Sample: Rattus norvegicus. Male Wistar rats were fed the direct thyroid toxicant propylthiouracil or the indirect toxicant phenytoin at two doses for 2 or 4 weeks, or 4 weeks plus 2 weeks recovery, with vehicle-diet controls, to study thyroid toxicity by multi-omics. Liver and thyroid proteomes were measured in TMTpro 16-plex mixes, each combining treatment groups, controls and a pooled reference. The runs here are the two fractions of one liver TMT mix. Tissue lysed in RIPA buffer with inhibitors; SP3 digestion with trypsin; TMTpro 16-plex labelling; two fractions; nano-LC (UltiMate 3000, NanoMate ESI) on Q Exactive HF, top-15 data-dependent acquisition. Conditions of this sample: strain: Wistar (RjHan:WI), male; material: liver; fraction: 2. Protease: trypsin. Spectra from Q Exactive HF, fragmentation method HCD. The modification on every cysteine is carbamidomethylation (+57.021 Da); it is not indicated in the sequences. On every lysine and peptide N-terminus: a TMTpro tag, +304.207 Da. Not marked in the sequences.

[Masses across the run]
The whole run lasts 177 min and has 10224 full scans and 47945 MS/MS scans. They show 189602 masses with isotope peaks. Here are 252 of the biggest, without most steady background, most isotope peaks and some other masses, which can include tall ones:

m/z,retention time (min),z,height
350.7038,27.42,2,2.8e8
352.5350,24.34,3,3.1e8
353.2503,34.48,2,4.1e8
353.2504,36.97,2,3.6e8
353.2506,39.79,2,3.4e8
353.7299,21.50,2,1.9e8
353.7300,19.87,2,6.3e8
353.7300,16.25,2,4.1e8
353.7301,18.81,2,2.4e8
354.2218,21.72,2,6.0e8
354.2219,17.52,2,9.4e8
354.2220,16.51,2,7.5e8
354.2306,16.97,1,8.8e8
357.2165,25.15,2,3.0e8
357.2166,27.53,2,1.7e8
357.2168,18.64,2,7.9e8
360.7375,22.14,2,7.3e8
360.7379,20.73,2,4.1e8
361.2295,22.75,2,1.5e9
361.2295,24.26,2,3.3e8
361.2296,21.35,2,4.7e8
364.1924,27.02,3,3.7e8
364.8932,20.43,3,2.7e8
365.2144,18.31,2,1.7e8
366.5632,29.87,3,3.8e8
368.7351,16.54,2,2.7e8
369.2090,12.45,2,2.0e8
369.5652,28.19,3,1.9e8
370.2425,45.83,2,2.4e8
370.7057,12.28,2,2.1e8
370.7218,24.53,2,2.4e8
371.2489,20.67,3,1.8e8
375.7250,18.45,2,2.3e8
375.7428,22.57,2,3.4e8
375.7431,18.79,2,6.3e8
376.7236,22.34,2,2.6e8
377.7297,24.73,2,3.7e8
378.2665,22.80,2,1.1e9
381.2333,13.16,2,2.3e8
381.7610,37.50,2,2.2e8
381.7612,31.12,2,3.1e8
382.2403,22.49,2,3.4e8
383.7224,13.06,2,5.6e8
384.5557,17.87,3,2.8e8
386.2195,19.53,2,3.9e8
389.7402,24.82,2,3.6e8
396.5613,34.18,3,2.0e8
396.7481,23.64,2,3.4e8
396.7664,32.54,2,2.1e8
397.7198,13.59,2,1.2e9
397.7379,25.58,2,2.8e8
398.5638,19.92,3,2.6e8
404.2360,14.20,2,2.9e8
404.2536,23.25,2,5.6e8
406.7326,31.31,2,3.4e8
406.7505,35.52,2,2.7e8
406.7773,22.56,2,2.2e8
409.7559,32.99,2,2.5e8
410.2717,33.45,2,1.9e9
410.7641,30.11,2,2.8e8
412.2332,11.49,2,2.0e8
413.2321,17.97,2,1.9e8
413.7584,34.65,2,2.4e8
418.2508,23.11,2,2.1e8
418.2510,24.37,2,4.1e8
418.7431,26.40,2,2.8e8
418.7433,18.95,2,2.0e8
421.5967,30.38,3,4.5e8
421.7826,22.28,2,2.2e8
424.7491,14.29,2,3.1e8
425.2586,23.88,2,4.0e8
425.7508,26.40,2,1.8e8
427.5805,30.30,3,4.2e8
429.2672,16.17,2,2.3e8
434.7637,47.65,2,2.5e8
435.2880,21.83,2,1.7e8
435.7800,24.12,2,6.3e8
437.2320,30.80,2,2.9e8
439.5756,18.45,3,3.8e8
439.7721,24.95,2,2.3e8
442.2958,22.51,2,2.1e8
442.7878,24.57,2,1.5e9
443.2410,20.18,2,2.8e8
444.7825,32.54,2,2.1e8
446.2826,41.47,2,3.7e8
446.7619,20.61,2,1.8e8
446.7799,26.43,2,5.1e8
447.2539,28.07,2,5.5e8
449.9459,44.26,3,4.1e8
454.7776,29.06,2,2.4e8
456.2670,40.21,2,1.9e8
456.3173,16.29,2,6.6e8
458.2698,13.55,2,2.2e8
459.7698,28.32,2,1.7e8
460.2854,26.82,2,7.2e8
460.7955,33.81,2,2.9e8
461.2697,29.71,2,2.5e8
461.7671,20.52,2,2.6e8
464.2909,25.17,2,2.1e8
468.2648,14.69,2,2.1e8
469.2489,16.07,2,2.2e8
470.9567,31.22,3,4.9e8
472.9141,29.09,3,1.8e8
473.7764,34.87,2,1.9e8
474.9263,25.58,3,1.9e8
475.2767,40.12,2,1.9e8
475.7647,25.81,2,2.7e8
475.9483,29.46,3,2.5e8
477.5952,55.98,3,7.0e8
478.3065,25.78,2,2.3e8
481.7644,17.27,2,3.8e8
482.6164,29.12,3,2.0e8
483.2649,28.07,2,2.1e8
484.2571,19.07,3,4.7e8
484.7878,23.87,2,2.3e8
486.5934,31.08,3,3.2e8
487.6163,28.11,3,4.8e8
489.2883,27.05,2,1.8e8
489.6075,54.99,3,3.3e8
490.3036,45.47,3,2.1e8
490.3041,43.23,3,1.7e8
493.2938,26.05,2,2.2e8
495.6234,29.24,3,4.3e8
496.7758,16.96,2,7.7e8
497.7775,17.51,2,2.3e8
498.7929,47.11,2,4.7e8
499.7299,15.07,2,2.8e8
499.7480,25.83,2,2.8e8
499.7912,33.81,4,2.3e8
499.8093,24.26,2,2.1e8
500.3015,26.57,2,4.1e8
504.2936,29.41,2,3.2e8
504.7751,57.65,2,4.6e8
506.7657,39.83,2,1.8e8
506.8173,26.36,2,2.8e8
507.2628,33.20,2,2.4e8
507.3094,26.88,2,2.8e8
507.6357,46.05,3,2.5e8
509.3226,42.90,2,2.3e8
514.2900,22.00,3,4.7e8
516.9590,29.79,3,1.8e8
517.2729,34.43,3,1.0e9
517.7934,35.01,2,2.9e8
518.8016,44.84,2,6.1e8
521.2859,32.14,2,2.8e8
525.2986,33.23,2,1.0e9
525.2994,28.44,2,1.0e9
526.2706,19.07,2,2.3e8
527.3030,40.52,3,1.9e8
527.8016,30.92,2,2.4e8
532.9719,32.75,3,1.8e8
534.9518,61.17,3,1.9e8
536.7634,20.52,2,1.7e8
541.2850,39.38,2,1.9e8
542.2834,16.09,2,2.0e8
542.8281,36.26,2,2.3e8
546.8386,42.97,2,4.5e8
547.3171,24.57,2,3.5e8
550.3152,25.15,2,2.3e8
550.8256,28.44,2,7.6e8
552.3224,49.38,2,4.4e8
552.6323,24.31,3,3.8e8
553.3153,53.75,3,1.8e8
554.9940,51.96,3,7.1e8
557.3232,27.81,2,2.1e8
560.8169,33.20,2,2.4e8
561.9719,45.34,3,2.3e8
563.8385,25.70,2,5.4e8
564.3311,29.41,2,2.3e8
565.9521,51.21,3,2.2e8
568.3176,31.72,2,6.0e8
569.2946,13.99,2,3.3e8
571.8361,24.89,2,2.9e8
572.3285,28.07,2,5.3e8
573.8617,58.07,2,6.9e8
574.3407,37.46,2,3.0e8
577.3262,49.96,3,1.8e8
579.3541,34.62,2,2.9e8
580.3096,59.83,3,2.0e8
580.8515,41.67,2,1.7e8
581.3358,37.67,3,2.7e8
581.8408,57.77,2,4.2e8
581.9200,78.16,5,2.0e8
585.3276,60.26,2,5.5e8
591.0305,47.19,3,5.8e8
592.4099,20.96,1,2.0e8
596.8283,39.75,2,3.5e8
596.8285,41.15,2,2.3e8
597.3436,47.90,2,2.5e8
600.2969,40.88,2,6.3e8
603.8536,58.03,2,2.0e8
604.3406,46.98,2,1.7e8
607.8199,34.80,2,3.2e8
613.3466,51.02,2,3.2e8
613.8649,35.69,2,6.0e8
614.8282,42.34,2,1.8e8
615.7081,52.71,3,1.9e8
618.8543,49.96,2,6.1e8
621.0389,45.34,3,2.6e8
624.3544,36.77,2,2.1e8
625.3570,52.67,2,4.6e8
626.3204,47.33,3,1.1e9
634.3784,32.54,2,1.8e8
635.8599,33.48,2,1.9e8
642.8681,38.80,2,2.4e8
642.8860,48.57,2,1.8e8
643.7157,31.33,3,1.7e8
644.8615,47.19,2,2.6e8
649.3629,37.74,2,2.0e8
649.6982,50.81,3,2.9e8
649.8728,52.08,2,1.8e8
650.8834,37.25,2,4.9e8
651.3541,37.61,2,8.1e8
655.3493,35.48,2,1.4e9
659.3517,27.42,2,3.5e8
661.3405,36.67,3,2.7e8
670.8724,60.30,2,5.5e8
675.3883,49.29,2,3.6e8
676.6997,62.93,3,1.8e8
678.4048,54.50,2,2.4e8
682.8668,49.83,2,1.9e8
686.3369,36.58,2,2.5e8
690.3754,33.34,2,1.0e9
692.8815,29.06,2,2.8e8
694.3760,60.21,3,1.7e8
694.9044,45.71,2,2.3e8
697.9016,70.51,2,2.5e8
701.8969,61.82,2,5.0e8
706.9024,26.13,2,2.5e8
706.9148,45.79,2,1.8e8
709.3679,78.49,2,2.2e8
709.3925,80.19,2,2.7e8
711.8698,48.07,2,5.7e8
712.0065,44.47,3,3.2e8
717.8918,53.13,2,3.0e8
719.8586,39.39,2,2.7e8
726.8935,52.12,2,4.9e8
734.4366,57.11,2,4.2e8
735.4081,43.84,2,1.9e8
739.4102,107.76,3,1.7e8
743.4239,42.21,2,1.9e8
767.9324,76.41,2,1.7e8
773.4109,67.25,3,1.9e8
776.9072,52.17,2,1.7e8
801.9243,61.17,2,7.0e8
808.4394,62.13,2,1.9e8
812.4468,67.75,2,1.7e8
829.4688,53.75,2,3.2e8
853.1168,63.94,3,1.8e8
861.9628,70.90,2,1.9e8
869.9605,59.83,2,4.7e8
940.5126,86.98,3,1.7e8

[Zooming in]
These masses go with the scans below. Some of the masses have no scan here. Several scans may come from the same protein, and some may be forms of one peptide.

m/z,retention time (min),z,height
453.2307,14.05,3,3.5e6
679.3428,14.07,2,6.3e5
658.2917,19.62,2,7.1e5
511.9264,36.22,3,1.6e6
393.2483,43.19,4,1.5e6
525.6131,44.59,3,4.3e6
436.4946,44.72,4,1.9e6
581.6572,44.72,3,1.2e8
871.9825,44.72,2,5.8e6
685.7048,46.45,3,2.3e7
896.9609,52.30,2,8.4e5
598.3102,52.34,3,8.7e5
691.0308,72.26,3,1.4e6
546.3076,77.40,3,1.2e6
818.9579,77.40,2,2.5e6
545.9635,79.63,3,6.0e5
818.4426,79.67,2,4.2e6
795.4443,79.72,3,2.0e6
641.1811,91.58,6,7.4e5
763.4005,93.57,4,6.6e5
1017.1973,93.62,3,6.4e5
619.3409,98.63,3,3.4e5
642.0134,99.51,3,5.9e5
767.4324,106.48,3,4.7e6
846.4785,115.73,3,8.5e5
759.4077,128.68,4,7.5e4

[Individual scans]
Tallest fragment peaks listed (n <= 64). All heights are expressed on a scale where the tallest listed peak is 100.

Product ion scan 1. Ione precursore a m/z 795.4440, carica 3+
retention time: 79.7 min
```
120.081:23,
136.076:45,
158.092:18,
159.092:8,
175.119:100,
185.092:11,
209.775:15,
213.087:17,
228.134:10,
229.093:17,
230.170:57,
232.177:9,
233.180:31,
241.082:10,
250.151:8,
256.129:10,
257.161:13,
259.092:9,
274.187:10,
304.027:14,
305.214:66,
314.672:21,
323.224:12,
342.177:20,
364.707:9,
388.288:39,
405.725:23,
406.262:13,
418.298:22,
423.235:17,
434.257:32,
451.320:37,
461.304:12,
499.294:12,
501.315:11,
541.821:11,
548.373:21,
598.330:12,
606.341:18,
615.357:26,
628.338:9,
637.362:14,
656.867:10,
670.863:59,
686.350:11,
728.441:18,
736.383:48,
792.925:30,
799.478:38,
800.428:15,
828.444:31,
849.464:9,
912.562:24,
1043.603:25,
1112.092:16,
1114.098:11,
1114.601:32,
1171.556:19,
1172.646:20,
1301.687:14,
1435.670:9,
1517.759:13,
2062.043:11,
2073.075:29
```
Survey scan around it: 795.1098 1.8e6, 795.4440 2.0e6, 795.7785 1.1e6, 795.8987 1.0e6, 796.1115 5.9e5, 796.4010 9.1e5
Putative IDs:
1. EKSEEEMLAINNIVR with an M+1 precursor, probability 0.99
Peak identities:
- y1, 175.119
- y2, 274.187
- y4, 501.315
- y5, 615.357
- y6, 728.441
- y7, 799.478
- y8, 912.562
- y9, 1043.603
- y10, 1172.646
- y11, 1301.687
- y13, 1517.759
- b1, 434.257
- b4^2+, 541.821
- b5^2+, 606.341
- b6^2+, 670.863
- b7^2+, 736.383
- b8^2+, 792.925
- b9^2+, 828.444
- y1-NH3, 158.092
- y2-NH3, 257.161
- y5-NH3, 598.330
- a1, 406.262
- int(IN), 228.134
- int(NN), 229.093
- int(EE-H2O), 241.082
- int(EE), 259.092
- int(INN), 342.177
- tag ion, 305.214

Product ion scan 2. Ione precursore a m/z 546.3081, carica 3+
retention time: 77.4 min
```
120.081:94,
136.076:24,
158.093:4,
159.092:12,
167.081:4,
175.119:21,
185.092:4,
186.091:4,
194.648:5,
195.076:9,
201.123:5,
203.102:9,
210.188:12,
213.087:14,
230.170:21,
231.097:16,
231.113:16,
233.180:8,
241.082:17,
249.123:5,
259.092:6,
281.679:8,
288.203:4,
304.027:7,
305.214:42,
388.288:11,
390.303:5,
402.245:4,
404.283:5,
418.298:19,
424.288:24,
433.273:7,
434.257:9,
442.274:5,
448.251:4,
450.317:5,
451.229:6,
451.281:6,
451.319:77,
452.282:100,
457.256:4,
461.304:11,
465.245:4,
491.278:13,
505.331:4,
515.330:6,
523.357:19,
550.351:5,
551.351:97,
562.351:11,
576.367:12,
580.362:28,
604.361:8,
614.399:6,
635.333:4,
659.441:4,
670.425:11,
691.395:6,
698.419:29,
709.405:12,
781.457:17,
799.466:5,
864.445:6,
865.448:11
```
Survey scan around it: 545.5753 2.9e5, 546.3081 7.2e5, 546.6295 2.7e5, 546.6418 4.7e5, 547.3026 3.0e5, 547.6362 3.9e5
Putative IDs:
1. FVFTEEEK, probability 0.99
Peak identities:
- y1, 451.319
- y2, 580.362
- y3, 709.405
- b1, 452.282
- b2, 551.351
- b3, 698.419
- b4, 799.466
- y2-H2O, 562.351
- y2-H2O^2+, 281.679
- y3-H2O, 691.395
- b4-H2O, 781.457
- a1, 424.288
- a2, 523.357
- a3, 670.425
- int(TE-CO), 203.102
- int(TE-H2O), 213.087
- int(TE), 231.097
- int(FT-H2O), 231.113
- int(EE-H2O), 241.082
- int(FT), 249.123
- int(EE), 259.092
- imm(F), 120.081
- tag ion, 305.214
Likely co-fragmented peptide: EGIECEVINLR, charge 3, m/z 545.96; its peaks: y1 175.119, y2 288.203, y3 402.245, b2 491.278, y4 515.330, b3 604.361, y5 614.399

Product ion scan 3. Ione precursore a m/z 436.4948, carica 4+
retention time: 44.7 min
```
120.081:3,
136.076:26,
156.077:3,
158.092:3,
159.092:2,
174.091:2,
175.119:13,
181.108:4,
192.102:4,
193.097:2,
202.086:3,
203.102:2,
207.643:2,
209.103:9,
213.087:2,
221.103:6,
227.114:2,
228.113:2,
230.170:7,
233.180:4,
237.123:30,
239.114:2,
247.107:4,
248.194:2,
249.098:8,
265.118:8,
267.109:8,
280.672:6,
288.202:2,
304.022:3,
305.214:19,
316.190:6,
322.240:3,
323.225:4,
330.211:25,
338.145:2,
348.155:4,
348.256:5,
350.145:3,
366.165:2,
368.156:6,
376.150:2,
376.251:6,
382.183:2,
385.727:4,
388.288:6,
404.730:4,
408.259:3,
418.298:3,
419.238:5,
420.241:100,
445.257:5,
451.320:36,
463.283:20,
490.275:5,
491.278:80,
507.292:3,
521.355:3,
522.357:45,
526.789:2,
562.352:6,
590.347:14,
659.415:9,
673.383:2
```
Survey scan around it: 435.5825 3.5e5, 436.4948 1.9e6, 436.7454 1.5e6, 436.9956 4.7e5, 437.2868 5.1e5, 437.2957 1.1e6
Putative IDs:
1. DAVTYTEHAK, probability 0.99
Peak identities:
- y1, 451.320
- y2, 522.357
- y3, 659.415
- y3^2+, 330.211
- y5^2+, 445.257
- y6^2+, 526.789
- b1, 420.241
- b2, 491.278
- b3, 590.347
- y4-H2O^2+, 385.727
- b4-H2O, 673.383
- a2, 463.283
- a3, 562.352
- int(HA-CO), 181.108
- int(HA), 209.103
- int(TY-CO), 237.123
- int(EH-CO), 239.114
- int(TY-H2O), 247.107
- int(EH-H2O), 249.098
- int(TY), 265.118
- int(EH), 267.109
- int(EHA), 338.145
- int(TYT-H2O), 348.155
- int(TEH-H2O), 350.145
- int(TYT), 366.165
- int(TEH), 368.156
- imm(Y), 136.076
- tag ion, 305.214

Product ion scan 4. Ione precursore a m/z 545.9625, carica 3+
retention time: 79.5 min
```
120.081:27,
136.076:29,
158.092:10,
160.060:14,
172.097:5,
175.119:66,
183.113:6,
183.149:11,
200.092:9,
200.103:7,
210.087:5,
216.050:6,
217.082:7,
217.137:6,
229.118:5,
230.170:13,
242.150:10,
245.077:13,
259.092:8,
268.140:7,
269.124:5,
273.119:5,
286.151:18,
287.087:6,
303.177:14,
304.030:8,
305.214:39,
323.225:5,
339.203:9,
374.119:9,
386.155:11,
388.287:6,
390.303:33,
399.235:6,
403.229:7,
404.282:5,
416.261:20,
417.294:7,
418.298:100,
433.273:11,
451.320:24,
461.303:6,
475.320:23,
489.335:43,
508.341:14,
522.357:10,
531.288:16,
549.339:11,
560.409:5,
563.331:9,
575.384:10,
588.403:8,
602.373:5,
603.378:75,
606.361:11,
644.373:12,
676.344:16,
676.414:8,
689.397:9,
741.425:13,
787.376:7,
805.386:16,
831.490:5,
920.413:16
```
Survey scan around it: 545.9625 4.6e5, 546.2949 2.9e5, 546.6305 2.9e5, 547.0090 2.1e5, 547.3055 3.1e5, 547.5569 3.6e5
Putative IDs:
1. LANIDEEMLQR, probability 0.99
Peak identities:
- y1, 175.119
- y2, 303.177
- y3, 416.261
- y5, 676.344
- y6, 805.386
- y7, 920.413
- b1, 418.298
- b2, 489.335
- b3, 603.378
- b5, 831.490
- y1-NH3, 158.092
- y2-NH3, 286.151
- y3-NH3, 399.235
- y6-H2O, 787.376
- a1, 390.303
- a3, 575.384
- int(DE-CO), 217.082
- int(ID), 229.118
- int(LQ), 242.150
- int(DE), 245.077
- int(EE), 259.092
- int(DEE), 374.119
- tag ion, 305.214

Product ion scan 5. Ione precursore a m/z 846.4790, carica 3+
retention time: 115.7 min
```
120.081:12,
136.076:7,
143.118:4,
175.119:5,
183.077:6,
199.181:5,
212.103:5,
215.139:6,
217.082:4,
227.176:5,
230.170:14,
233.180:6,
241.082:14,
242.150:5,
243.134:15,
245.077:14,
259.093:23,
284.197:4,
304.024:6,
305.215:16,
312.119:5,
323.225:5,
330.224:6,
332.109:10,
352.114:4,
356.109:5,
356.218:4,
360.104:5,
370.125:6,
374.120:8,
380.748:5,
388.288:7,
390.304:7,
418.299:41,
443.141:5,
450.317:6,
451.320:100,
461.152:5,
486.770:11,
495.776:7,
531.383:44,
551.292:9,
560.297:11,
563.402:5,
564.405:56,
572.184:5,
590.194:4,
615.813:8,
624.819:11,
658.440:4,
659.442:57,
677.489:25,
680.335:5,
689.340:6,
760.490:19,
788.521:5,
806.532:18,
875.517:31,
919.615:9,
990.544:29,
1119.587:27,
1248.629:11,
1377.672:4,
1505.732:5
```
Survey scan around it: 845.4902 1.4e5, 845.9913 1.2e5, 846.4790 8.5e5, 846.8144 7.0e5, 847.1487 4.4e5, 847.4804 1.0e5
Putative IDs:
1. LLQTDDEEEAGLLELLK, probability 0.99
Peak identities:
- y1, 451.320
- y2, 564.405
- y3, 677.489
- y4, 806.532
- y5, 919.615
- b1, 418.299
- b2, 531.383
- b3, 659.442
- b4, 760.490
- b5, 875.517
- b6, 990.544
- b7, 1119.587
- b8, 1248.629
- b9, 1377.672
- b11, 1505.732
- y4-H2O, 788.521
- a1, 390.304
- int(LL-CO), 199.181
- int(LE-CO), 215.139
- int(TD), 217.082
- int(LL), 227.176
- int(EE-H2O), 241.082
- int(LQ), 242.150
- int(LE), 243.134
- int(DE), 245.077
- int(EE), 259.093
- int(GLL), 284.197
- int(TDD), 332.109
- int(DEE-H2O), 356.109
- int(LLE), 356.218
- int(DDE), 360.104
- int(DEE), 374.120
- int(TDDE), 461.152
- tag ion, 305.215

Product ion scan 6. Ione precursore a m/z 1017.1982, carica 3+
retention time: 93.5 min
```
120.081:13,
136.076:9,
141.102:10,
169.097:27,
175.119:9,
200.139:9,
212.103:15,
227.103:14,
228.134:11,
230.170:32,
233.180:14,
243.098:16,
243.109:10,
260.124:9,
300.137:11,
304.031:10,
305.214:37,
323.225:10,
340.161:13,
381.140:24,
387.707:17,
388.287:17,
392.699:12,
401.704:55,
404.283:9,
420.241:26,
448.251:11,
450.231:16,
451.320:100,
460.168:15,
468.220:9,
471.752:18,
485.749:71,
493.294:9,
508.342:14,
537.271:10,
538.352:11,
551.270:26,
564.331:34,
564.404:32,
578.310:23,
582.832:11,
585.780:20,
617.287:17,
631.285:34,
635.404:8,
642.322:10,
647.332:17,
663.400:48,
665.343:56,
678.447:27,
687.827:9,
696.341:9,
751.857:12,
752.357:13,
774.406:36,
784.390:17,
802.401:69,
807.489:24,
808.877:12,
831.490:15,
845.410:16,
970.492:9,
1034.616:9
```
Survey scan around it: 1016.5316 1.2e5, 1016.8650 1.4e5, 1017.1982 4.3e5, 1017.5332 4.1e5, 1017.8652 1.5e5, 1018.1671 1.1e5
Putative IDs:
1. DGTSHPAMCLQNIDGLNLENLK with an M+1 precursor, probability 0.99
Peak identities:
- y1, 451.320
- y2, 564.404
- y3, 678.447
- y4, 807.489
- y6, 1034.616
- b1, 420.241
- b3, 578.310
- b4, 665.343
- b5, 802.401
- b5^2+, 401.704
- b6^2+, 450.231
- b7, 970.492
- b7^2+, 485.749
- b8^2+, 551.270
- b9^2+, 631.285
- b10^2+, 687.827
- b11^2+, 751.857
- b12^2+, 808.877
- b4-H2O, 647.332
- b5-H2O, 784.390
- b5-H2O^2+, 392.699
- a5, 774.406
- int(PA-CO), 141.102
- int(PA), 169.097
- int(NI-CO), 200.139
- int(NI), 228.134
- int(QN), 243.109
- int(PAM), 300.137
- int(PAMC), 460.168
- tag ion, 305.214
- b11^2+ M+1, 752.357

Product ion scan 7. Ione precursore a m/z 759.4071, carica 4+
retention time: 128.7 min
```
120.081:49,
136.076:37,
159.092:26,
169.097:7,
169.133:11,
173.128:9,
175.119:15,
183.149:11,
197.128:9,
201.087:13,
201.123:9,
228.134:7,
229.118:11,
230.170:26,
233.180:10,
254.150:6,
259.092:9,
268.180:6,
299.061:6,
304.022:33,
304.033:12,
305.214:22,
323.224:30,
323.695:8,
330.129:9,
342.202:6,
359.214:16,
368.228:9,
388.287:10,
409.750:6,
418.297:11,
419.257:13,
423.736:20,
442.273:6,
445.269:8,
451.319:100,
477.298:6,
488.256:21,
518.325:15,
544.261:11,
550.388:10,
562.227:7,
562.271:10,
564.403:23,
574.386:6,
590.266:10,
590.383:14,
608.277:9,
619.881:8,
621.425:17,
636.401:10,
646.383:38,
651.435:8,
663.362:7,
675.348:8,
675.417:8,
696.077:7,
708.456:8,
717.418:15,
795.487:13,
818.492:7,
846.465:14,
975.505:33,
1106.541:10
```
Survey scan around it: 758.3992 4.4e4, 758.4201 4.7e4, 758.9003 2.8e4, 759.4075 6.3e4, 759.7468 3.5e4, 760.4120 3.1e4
Putative IDs: unknown

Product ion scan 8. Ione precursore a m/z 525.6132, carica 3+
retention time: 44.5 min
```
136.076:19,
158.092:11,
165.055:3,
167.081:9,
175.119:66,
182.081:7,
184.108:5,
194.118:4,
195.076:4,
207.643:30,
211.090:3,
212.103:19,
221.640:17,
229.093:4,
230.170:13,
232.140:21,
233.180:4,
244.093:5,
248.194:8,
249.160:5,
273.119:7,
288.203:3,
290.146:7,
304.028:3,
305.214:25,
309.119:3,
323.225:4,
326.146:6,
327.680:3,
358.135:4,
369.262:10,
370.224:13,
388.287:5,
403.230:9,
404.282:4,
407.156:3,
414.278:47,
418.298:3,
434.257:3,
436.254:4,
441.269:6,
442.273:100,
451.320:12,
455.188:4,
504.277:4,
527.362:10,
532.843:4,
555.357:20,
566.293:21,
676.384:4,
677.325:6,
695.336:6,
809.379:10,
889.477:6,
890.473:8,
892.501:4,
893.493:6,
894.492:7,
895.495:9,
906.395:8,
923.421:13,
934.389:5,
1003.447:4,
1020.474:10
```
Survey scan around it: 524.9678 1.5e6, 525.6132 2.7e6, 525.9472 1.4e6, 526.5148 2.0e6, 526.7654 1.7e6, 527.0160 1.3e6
Putative IDs:
1. HLPNNEYIDR, probability 0.99
Peak identities:
- y1, 175.119
- y2, 290.146
- y3, 403.230
- y4, 566.293
- y5, 695.336
- y6, 809.379
- y7, 923.421
- y8, 1020.474
- b1, 442.273
- b1^2+, 221.640
- b2, 555.357
- y1-NH3, 158.092
- y2-NH3, 273.119
- y5-H2O, 677.325
- y7-NH3, 906.395
- y8-NH3, 1003.447
- a1, 414.278
- a2, 527.362
- int(PN-CO), 184.108
- int(PN), 212.103
- int(NN), 229.093
- int(NE), 244.093
- int(PNN), 326.146
- int(NNE), 358.135
- int(NEY), 407.156
- int(PNNE), 455.188
- imm(Y), 136.076
- tag ion, 305.214

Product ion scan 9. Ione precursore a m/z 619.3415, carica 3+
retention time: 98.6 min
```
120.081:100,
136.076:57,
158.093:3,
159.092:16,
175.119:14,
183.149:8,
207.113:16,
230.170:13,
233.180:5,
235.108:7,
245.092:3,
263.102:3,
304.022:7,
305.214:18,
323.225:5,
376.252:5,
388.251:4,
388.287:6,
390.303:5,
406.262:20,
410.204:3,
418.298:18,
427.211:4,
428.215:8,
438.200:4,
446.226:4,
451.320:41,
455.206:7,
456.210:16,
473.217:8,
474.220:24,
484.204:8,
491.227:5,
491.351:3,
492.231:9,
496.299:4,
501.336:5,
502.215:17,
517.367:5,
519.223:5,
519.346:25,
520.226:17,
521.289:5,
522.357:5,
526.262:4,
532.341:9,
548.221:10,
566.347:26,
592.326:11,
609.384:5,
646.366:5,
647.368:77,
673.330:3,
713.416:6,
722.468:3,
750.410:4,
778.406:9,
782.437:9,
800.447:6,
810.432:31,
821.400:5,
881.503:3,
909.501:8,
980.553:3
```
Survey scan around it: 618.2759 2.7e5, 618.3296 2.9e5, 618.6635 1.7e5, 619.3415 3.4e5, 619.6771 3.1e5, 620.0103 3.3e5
Putative IDs:
1. LNDYVFSFDK, probability 0.99
Peak identities:
- y1, 451.320
- y2, 566.347
- y3, 713.416
- y4, 800.447
- b1, 418.298
- b2, 532.341
- b3, 647.368
- b4, 810.432
- b5, 909.501
- y4-H2O, 782.437
- a1, 390.303
- a5, 881.503
- int(FS-CO), 207.113
- int(FS), 235.108
- int(FD), 263.102
- int(YVF), 410.204
- imm(F), 120.081
- imm(Y), 136.076
- tag ion, 305.214

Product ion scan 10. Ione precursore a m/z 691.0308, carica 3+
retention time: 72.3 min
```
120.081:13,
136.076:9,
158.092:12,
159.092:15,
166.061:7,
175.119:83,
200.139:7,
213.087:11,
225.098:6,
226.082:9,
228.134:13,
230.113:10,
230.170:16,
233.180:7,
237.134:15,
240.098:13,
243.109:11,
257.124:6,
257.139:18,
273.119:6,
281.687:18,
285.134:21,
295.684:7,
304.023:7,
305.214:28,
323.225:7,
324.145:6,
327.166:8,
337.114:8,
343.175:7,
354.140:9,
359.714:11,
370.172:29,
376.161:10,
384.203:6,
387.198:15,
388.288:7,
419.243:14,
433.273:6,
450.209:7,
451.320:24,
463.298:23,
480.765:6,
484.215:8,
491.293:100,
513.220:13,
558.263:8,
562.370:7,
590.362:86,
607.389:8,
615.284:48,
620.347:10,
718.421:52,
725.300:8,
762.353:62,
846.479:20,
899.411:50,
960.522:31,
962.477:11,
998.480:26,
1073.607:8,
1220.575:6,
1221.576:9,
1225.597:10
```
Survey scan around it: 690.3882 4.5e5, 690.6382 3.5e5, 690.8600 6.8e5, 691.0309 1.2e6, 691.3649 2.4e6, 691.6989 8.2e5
Putative IDs:
1. WVQQNIVHFGGNPDR, probability 0.99
Peak identities:
- y1, 175.119
- y3, 387.198
- y5, 558.263
- y6, 615.284
- y7, 762.353
- y8, 899.411
- y8^2+, 450.209
- y9, 998.480
- y11, 1225.597
- b1, 491.293
- b2, 590.362
- b3, 718.421
- b4, 846.479
- b5, 960.522
- b6, 1073.607
- y1-NH3, 158.092
- y2-NH3, 273.119
- y3-NH3, 370.172
- y4-NH3, 484.215
- a1, 463.298
- a2, 562.370
- int(VQ-CO), 200.139
- int(PD), 213.087
- int(VQ), 228.134
- int(VH), 237.134
- int(QN), 243.109
- int(QQ), 257.124
- int(HF-CO), 257.139
- int(HF), 285.134
- int(FGGN), 376.161
- int(VHF), 384.203
- imm(F), 120.081
- imm(W), 159.092
- tag ion, 305.214

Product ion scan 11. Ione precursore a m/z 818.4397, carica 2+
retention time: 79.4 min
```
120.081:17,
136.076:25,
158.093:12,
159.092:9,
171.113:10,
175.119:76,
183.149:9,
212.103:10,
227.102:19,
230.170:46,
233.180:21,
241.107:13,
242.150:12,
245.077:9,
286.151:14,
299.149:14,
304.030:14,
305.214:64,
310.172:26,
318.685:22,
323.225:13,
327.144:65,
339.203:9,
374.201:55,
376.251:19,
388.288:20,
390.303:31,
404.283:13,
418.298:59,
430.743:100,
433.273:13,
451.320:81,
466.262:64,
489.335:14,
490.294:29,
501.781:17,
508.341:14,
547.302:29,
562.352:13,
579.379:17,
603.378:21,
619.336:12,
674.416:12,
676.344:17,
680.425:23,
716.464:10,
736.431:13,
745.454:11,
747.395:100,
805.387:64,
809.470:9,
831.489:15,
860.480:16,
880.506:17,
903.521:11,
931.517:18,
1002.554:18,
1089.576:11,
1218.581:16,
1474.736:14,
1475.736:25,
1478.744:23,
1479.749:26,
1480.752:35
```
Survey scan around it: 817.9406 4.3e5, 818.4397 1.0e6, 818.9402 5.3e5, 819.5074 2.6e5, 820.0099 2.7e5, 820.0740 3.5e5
Same neutral mass as scan 4, in a different charge state and at about the same time. Recurring here: scan 4's b1, b2, b3, b5, y1, y5 and y6.
Putative IDs:
1. LANIDEEMLQR, probability 0.99
Peak identities:
- y1, 175.119
- y4, 547.302
- y5, 676.344
- y6, 805.387
- y10, 1218.581
- b1, 418.298
- b2, 489.335
- b3, 603.378
- b4, 716.464
- b5, 831.489
- b7, 1089.576
- y1-NH3, 158.093
- y2-NH3, 286.151
- a1, 390.303
- tag ion, 305.214

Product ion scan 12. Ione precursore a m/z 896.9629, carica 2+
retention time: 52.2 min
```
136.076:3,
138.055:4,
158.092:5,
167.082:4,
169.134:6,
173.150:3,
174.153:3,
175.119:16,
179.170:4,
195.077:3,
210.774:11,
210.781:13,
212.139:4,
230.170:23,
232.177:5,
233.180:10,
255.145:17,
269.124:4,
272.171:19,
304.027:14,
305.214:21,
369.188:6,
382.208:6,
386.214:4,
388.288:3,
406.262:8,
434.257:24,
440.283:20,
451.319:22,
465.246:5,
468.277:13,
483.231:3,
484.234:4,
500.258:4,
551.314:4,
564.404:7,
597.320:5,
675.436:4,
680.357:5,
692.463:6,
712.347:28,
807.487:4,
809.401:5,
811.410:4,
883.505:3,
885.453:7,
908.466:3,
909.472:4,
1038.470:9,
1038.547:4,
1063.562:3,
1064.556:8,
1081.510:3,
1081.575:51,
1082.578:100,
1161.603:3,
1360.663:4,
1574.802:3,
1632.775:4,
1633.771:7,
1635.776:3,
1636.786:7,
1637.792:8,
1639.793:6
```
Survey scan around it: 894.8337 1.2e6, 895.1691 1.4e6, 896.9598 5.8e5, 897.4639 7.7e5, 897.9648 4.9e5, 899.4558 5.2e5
Putative IDs:
1. EYDPVGQTVNNPR, probability 0.99
Peak identities:
- y1, 175.119
- y2, 272.171
- y3, 386.214
- y4, 500.258
- y8, 885.453
- y10, 1081.575
- b1, 434.257
- b2, 597.320
- b3, 712.347
- b4, 809.401
- b5, 908.466
- y1-NH3, 158.092
- y2-NH3, 255.145
- y3-NH3, 369.188
- y4-NH3, 483.231
- y7-NH3, 811.410
- y10-H2O, 1063.562
- y10-NH3, 1064.556
- a1, 406.262
- int(PVGQ), 382.208
- imm(Y), 136.076
- tag ion, 305.214
- b5 M+1, 909.472

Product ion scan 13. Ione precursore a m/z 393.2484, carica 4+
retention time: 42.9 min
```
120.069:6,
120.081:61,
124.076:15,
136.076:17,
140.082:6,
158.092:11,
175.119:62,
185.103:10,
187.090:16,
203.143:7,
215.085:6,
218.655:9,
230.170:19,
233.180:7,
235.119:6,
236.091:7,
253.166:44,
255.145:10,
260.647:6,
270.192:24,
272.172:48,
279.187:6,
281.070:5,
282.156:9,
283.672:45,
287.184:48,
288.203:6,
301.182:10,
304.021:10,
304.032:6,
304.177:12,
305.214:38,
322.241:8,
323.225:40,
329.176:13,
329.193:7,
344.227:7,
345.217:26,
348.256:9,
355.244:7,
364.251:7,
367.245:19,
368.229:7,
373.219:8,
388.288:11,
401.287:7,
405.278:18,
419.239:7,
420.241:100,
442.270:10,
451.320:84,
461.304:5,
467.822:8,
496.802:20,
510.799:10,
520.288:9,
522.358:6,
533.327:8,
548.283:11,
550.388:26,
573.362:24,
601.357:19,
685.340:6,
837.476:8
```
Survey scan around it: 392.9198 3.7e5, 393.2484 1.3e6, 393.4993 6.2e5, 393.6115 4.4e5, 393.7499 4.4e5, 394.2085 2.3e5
Putative IDs:
1. DIRPPHVK, probability 0.99
Peak identities:
- y1, 451.320
- y2, 550.388
- y3^2+, 344.227
- b1, 420.241
- b2, 533.327
- b3^2+, 345.217
- b5^2+, 442.270
- b6^2+, 510.799
- int(IRP), 367.245
- tag ion, 305.214

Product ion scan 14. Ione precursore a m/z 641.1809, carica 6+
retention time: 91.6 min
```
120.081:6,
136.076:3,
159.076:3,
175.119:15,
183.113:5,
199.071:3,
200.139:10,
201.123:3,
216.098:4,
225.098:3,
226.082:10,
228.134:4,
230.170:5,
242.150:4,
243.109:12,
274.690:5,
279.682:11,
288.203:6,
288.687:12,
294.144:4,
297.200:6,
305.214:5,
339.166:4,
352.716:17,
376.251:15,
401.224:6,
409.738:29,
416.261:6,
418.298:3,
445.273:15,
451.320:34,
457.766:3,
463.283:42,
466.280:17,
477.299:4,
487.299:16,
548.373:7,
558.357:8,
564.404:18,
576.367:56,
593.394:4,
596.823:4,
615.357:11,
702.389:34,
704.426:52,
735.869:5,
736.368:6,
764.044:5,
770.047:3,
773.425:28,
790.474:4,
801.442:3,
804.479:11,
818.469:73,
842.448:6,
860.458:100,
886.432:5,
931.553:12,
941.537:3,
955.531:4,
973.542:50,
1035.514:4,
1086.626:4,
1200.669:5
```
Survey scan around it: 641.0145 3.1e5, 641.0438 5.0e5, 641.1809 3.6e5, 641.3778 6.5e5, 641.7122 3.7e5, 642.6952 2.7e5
Putative IDs:
1. TAVIDHHNYDVSDLGQHTLIVADTENLLK with an M+2 precursor, probability 0.85
2. other, probability 0.15
Peak identities:
- y1, 451.320
- y2, 564.404
- b2, 477.299
- b3, 576.367
- b5, 804.479
- b6, 941.537
- b8^2+, 596.823
- b10^2+, 735.869
- b13^2+, 886.432
- b16^2+, 1035.514
- b17^3+, 736.368
- b18^3+, 770.047
- b3-H2O, 558.357
- a3, 548.373
- imm(Y), 136.076
- tag ion, 305.214

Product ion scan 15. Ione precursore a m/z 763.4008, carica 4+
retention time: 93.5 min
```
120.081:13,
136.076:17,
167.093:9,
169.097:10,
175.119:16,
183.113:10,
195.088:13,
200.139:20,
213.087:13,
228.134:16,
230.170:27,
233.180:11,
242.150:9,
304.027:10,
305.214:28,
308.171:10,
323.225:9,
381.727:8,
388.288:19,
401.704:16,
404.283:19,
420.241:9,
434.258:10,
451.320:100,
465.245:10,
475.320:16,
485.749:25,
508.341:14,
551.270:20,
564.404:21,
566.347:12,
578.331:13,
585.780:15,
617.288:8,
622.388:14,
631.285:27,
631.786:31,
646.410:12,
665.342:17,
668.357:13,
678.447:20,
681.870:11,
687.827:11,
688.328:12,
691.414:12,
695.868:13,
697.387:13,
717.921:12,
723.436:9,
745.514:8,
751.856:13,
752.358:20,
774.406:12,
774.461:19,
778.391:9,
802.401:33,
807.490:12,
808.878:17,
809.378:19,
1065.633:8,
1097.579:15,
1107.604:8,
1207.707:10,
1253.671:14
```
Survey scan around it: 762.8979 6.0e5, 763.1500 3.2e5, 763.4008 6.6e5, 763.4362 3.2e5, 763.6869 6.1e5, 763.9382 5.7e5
Putative IDs:
1. DGTSHPAMCLQNIDGLNLENLK with an M+2 precursor, probability 0.98
Peak identities:
- y1, 451.320
- y2, 564.404
- y3, 678.447
- y4, 807.490
- b1, 420.241
- b4, 665.342
- b5, 802.401
- b5^2+, 401.704
- b7^2+, 485.749
- b8^2+, 551.270
- b9^2+, 631.285
- b10^2+, 687.827
- b11^2+, 751.856
- b12^2+, 808.878
- a5, 774.406
- tag ion, 305.214
- b9^2+ M+1, 631.786
- b10^2+ M+1, 688.328
- b11^2+ M+1, 752.358
- b12^2+ M+1, 809.378

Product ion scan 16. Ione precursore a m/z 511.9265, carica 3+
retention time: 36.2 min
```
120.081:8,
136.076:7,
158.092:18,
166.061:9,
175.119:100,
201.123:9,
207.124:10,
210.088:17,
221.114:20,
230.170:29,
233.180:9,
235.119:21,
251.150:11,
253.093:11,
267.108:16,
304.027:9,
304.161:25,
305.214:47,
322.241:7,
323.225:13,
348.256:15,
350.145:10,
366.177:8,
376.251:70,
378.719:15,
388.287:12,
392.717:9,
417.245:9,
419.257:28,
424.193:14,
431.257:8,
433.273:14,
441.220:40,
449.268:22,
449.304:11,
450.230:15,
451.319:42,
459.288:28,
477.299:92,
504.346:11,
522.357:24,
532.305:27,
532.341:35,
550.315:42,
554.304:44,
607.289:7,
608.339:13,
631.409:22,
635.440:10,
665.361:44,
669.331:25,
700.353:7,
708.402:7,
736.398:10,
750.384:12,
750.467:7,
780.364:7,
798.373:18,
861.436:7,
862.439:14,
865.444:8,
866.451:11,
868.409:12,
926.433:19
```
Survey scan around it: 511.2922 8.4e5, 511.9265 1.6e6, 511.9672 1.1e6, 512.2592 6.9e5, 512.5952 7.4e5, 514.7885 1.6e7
Putative IDs:
1. ATMGAEDIHER, probability 0.99
Peak identities:
- y1, 175.119
- y2, 304.161
- y3, 441.220
- y3^2+, 221.114
- y4, 554.304
- y5, 669.331
- y6, 798.373
- y8, 926.433
- b1, 376.251
- b2, 477.299
- b3, 608.339
- b4, 665.361
- b5, 736.398
- b6, 865.444
- y1-NH3, 158.092
- y3-NH3, 424.193
- y6-H2O, 780.364
- b2-H2O, 459.288
- a1, 348.256
- a2, 449.304
- a5, 708.402
- int(IH), 251.150
- int(HE), 267.108
- int(DIH), 366.177
- tag ion, 305.214

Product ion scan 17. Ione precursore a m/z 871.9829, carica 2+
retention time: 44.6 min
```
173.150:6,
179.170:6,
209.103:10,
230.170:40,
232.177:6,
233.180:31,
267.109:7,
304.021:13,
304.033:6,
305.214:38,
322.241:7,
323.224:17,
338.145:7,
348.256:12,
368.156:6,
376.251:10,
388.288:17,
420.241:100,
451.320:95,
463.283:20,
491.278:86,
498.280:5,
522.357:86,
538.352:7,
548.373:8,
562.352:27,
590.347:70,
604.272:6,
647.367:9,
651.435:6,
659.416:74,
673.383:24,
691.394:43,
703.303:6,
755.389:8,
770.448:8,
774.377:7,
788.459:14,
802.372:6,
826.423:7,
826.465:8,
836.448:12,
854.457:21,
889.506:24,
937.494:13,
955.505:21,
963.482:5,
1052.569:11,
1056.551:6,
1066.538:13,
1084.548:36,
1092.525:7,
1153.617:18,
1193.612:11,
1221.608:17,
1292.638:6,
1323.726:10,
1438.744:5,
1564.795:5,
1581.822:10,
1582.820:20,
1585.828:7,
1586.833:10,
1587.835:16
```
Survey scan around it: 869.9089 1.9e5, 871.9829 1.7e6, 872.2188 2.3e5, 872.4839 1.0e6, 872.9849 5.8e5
The same neutral mass as scan 3, at another charge and at about the same time. Shared peaks include that scan's b1, b2, b3, y1, y2 and y3.
Putative IDs:
1. DAVTYTEHAK, probability 0.99
Peak identities:
- y1, 451.320
- y2, 522.357
- y3, 659.416
- y4, 788.459
- y5, 889.506
- y6, 1052.569
- y7, 1153.617
- y9, 1323.726
- b1, 420.241
- b2, 491.278
- b3, 590.347
- b4, 691.394
- b5, 854.457
- b6, 955.505
- b7, 1084.548
- b8, 1221.608
- b9, 1292.638
- y4-H2O, 770.448
- b4-H2O, 673.383
- b5-H2O, 836.448
- b6-H2O, 937.494
- b7-H2O, 1066.538
- a2, 463.283
- a3, 562.352
- a5, 826.465
- a7, 1056.551
- a8, 1193.612
- int(HA), 209.103
- int(EH), 267.109
- int(EHA), 338.145
- int(TEH), 368.156
- tag ion, 305.214

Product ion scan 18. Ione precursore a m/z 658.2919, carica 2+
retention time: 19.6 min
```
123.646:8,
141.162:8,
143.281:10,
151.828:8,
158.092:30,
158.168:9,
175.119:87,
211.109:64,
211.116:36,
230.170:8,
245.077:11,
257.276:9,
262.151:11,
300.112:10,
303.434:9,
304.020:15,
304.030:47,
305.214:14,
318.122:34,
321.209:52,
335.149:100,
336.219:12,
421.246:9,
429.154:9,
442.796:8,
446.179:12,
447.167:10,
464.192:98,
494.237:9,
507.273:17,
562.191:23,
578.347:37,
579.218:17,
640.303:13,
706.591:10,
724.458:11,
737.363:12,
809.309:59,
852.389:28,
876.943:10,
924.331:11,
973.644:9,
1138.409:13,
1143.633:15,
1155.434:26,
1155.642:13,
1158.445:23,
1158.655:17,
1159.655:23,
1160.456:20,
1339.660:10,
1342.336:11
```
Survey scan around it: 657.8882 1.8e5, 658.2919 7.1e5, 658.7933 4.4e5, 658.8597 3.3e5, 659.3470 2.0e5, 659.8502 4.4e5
Putative IDs:
1. SDTEDECR, probability 0.99
Peak identities:
- y1, 175.119
- y2, 335.149
- y3, 464.192
- y4, 579.218
- y6, 809.309
- y7, 924.331
- b2, 507.273
- b4, 737.363
- b5, 852.389
- y1-NH3, 158.092
- y2-NH3, 318.122
- y3-H2O, 446.179
- y3-NH3, 447.167
- y4-NH3, 562.191
- int(ED), 245.077
- tag ion, 305.214

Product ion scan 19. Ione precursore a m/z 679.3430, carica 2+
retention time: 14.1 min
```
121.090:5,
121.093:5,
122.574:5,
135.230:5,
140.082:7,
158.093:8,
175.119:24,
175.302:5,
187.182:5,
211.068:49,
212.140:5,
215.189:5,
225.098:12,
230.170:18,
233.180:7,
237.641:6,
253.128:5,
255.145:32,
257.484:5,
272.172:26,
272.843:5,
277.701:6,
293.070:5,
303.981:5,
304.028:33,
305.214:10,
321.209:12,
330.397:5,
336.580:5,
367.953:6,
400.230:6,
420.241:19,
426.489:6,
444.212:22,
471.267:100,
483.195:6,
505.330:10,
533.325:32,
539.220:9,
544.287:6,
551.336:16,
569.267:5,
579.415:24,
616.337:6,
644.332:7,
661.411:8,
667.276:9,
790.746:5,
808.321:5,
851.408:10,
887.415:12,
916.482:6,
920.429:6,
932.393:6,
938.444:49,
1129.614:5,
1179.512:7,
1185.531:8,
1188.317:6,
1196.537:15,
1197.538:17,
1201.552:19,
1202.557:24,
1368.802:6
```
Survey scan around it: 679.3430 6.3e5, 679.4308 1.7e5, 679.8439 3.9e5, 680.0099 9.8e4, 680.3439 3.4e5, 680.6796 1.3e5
Putative IDs:
1. DSHQDAQPR, probability 0.99
Peak identities:
- y1, 175.119
- y2, 272.172
- y3, 400.230
- y4, 471.267
- y7, 851.408
- y8, 938.444
- b1, 420.241
- b3, 644.332
- b5, 887.415
- b5^2+, 444.212
- y1-NH3, 158.093
- y2-NH3, 255.145
- y5-NH3, 569.267
- y8-H2O, 920.429
- a3, 616.337
- int(SH), 225.098
- tag ion, 305.214

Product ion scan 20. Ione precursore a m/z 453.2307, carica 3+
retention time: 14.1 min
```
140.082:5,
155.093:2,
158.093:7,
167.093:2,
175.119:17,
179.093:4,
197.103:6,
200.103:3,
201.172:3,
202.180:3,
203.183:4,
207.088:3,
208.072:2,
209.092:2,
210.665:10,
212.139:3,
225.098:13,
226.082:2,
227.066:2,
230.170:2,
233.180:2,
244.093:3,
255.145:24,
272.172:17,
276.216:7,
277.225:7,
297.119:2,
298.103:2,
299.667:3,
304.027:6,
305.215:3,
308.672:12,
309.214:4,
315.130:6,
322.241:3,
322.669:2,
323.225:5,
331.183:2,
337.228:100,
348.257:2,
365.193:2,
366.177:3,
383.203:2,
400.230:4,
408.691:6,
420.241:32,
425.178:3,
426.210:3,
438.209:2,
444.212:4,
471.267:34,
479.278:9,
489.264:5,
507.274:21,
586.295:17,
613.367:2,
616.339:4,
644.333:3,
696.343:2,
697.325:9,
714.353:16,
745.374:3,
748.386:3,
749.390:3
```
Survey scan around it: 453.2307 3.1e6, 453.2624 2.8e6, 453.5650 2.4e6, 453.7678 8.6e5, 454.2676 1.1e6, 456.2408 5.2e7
Same neutral mass as scan 19, in a different charge state and at about the same time. Shared peaks include that scan's b1, b3, b5^2+, y1, y2, y3 and y4.
Putative IDs:
1. DSHQDAQPR, probability 0.99
Peak identities:
- y1, 175.119
- y2, 272.172
- y3, 400.230
- y4, 471.267
- y5, 586.295
- y6, 714.353
- y7^2+, 426.210
- b1, 420.241
- b2, 507.274
- b3, 644.333
- b3^2+, 322.669
- b5^2+, 444.212
- y1-NH3, 158.093
- y2-NH3, 255.145
- y3-NH3, 383.203
- y6-H2O, 696.343
- y6-NH3, 697.325
- b2-H2O, 489.264
- a2, 479.278
- a3, 616.339
- int(SH-CO), 197.103
- int(AQ), 200.103
- int(SH-H2O), 207.088
- int(SH), 225.098
- int(QD), 244.093
- int(QDA), 315.130
- tag ion, 305.215

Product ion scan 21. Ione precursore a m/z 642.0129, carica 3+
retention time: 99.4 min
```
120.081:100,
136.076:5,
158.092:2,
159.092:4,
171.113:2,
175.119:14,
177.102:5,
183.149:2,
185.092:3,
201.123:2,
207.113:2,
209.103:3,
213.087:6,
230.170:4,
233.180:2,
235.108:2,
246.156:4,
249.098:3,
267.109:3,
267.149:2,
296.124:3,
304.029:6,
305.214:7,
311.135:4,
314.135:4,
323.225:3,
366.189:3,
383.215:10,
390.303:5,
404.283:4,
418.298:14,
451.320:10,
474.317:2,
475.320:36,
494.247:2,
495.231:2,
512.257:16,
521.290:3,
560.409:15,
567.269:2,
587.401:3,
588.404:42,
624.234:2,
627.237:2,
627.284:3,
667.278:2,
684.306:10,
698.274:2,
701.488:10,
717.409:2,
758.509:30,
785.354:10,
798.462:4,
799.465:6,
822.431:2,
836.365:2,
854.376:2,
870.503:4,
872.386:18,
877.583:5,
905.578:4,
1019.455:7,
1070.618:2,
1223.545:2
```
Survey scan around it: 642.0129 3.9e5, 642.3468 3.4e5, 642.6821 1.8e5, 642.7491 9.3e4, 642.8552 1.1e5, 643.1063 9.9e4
Putative IDs:
1. LGILGFFSTGDEHAR, probability 0.99
Peak identities:
- y1, 175.119
- y2, 246.156
- y3, 383.215
- y4, 512.257
- y5, 627.284
- y6, 684.306
- y7, 785.354
- y8, 872.386
- y9, 1019.455
- y11, 1223.545
- b1, 418.298
- b2, 475.320
- b3, 588.404
- b4, 701.488
- b5, 758.509
- b6, 905.578
- y1-NH3, 158.092
- y3-NH3, 366.189
- y4-H2O, 494.247
- y4-NH3, 495.231
- y6-NH3, 667.278
- y8-H2O, 854.376
- a1, 390.303
- a3, 560.409
- a6, 877.583
- int(GI), 171.113
- int(FS-CO), 207.113
- int(HA), 209.103
- int(FS), 235.108
- int(EH-H2O), 249.098
- int(EH), 267.109
- imm(F), 120.081
- tag ion, 305.214

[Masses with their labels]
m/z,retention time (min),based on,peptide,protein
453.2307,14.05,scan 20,DSHQDAQPR,Slco2b1
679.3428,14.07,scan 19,DSHQDAQPR,Slco2b1
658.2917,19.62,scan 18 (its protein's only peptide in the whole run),SDTEDECR,Pi4ka (rests on one peptide)
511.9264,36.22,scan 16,ATMGAEDIHER,Slco2b1
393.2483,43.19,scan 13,DIRPPHVK,Ces2e
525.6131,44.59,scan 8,HLPNNEYIDR,Rars1
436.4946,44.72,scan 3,DAVTYTEHAK,H4c2
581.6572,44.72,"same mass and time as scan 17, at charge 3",DAVTYTEHAK,H4c2
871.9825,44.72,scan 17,DAVTYTEHAK,H4c2
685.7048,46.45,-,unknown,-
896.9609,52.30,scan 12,EYDPVGQTVNNPR,Cse1l
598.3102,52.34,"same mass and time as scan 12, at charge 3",EYDPVGQTVNNPR,Cse1l
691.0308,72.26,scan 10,WVQQNIVHFGGNPDR,Ces2e
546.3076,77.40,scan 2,FVFTEEEK,Ces2e
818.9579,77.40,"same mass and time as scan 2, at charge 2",FVFTEEEK,Ces2e
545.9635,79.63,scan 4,LANIDEEMLQR,Rars1
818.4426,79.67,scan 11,LANIDEEMLQR,Rars1
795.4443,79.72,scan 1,EKSEEEMLAINNIVR with an M+1 precursor,Ces2e
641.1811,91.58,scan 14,TAVIDHHNYDVSDLGQHTLIVADTENLLK with an M+2 precursor,Ddost
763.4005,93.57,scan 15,DGTSHPAMCLQNIDGLNLENLK with an M+2 precursor,Ces2e
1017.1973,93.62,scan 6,DGTSHPAMCLQNIDGLNLENLK with an M+1 precursor,Ces2e
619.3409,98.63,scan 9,LNDYVFSFDK,Rars1
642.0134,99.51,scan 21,LGILGFFSTGDEHAR,Ces2e
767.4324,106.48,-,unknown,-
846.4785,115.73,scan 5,LLQTDDEEEAGLLELLK,Cse1l
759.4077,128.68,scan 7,unknown,-

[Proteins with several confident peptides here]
- Scans 1, 2, 6, 10, 13, 15 and 21: 6 peptides of Pyrethroid hydrolase Ces2e (Ces2e, G3V7J5). These scans cover residues 97-118, 188-202, 216-230, 303-317, 455-462 and 482-489 of its 567 residues.
- Scans 4, 8, 9 and 11: 3 peptides of Arginine--tRNA ligase, cytoplasmic (Rars1, P40329). These scans cover residues 144-153, 513-522 and 547-557 of its 660 residues.
- Scans 5 and 12: 2 peptides of Exportin-2 (Cse1l, A0ABK0L107). These scans cover residues 252-268 and 913-925 of its 978 residues.
- Scans 16, 19 and 20: 2 peptides of Solute carrier organic anion transporter family member 2B1 (Slco2b1, Q9JHI3). These scans cover residues 8-18 and 26-34 of its 682 residues.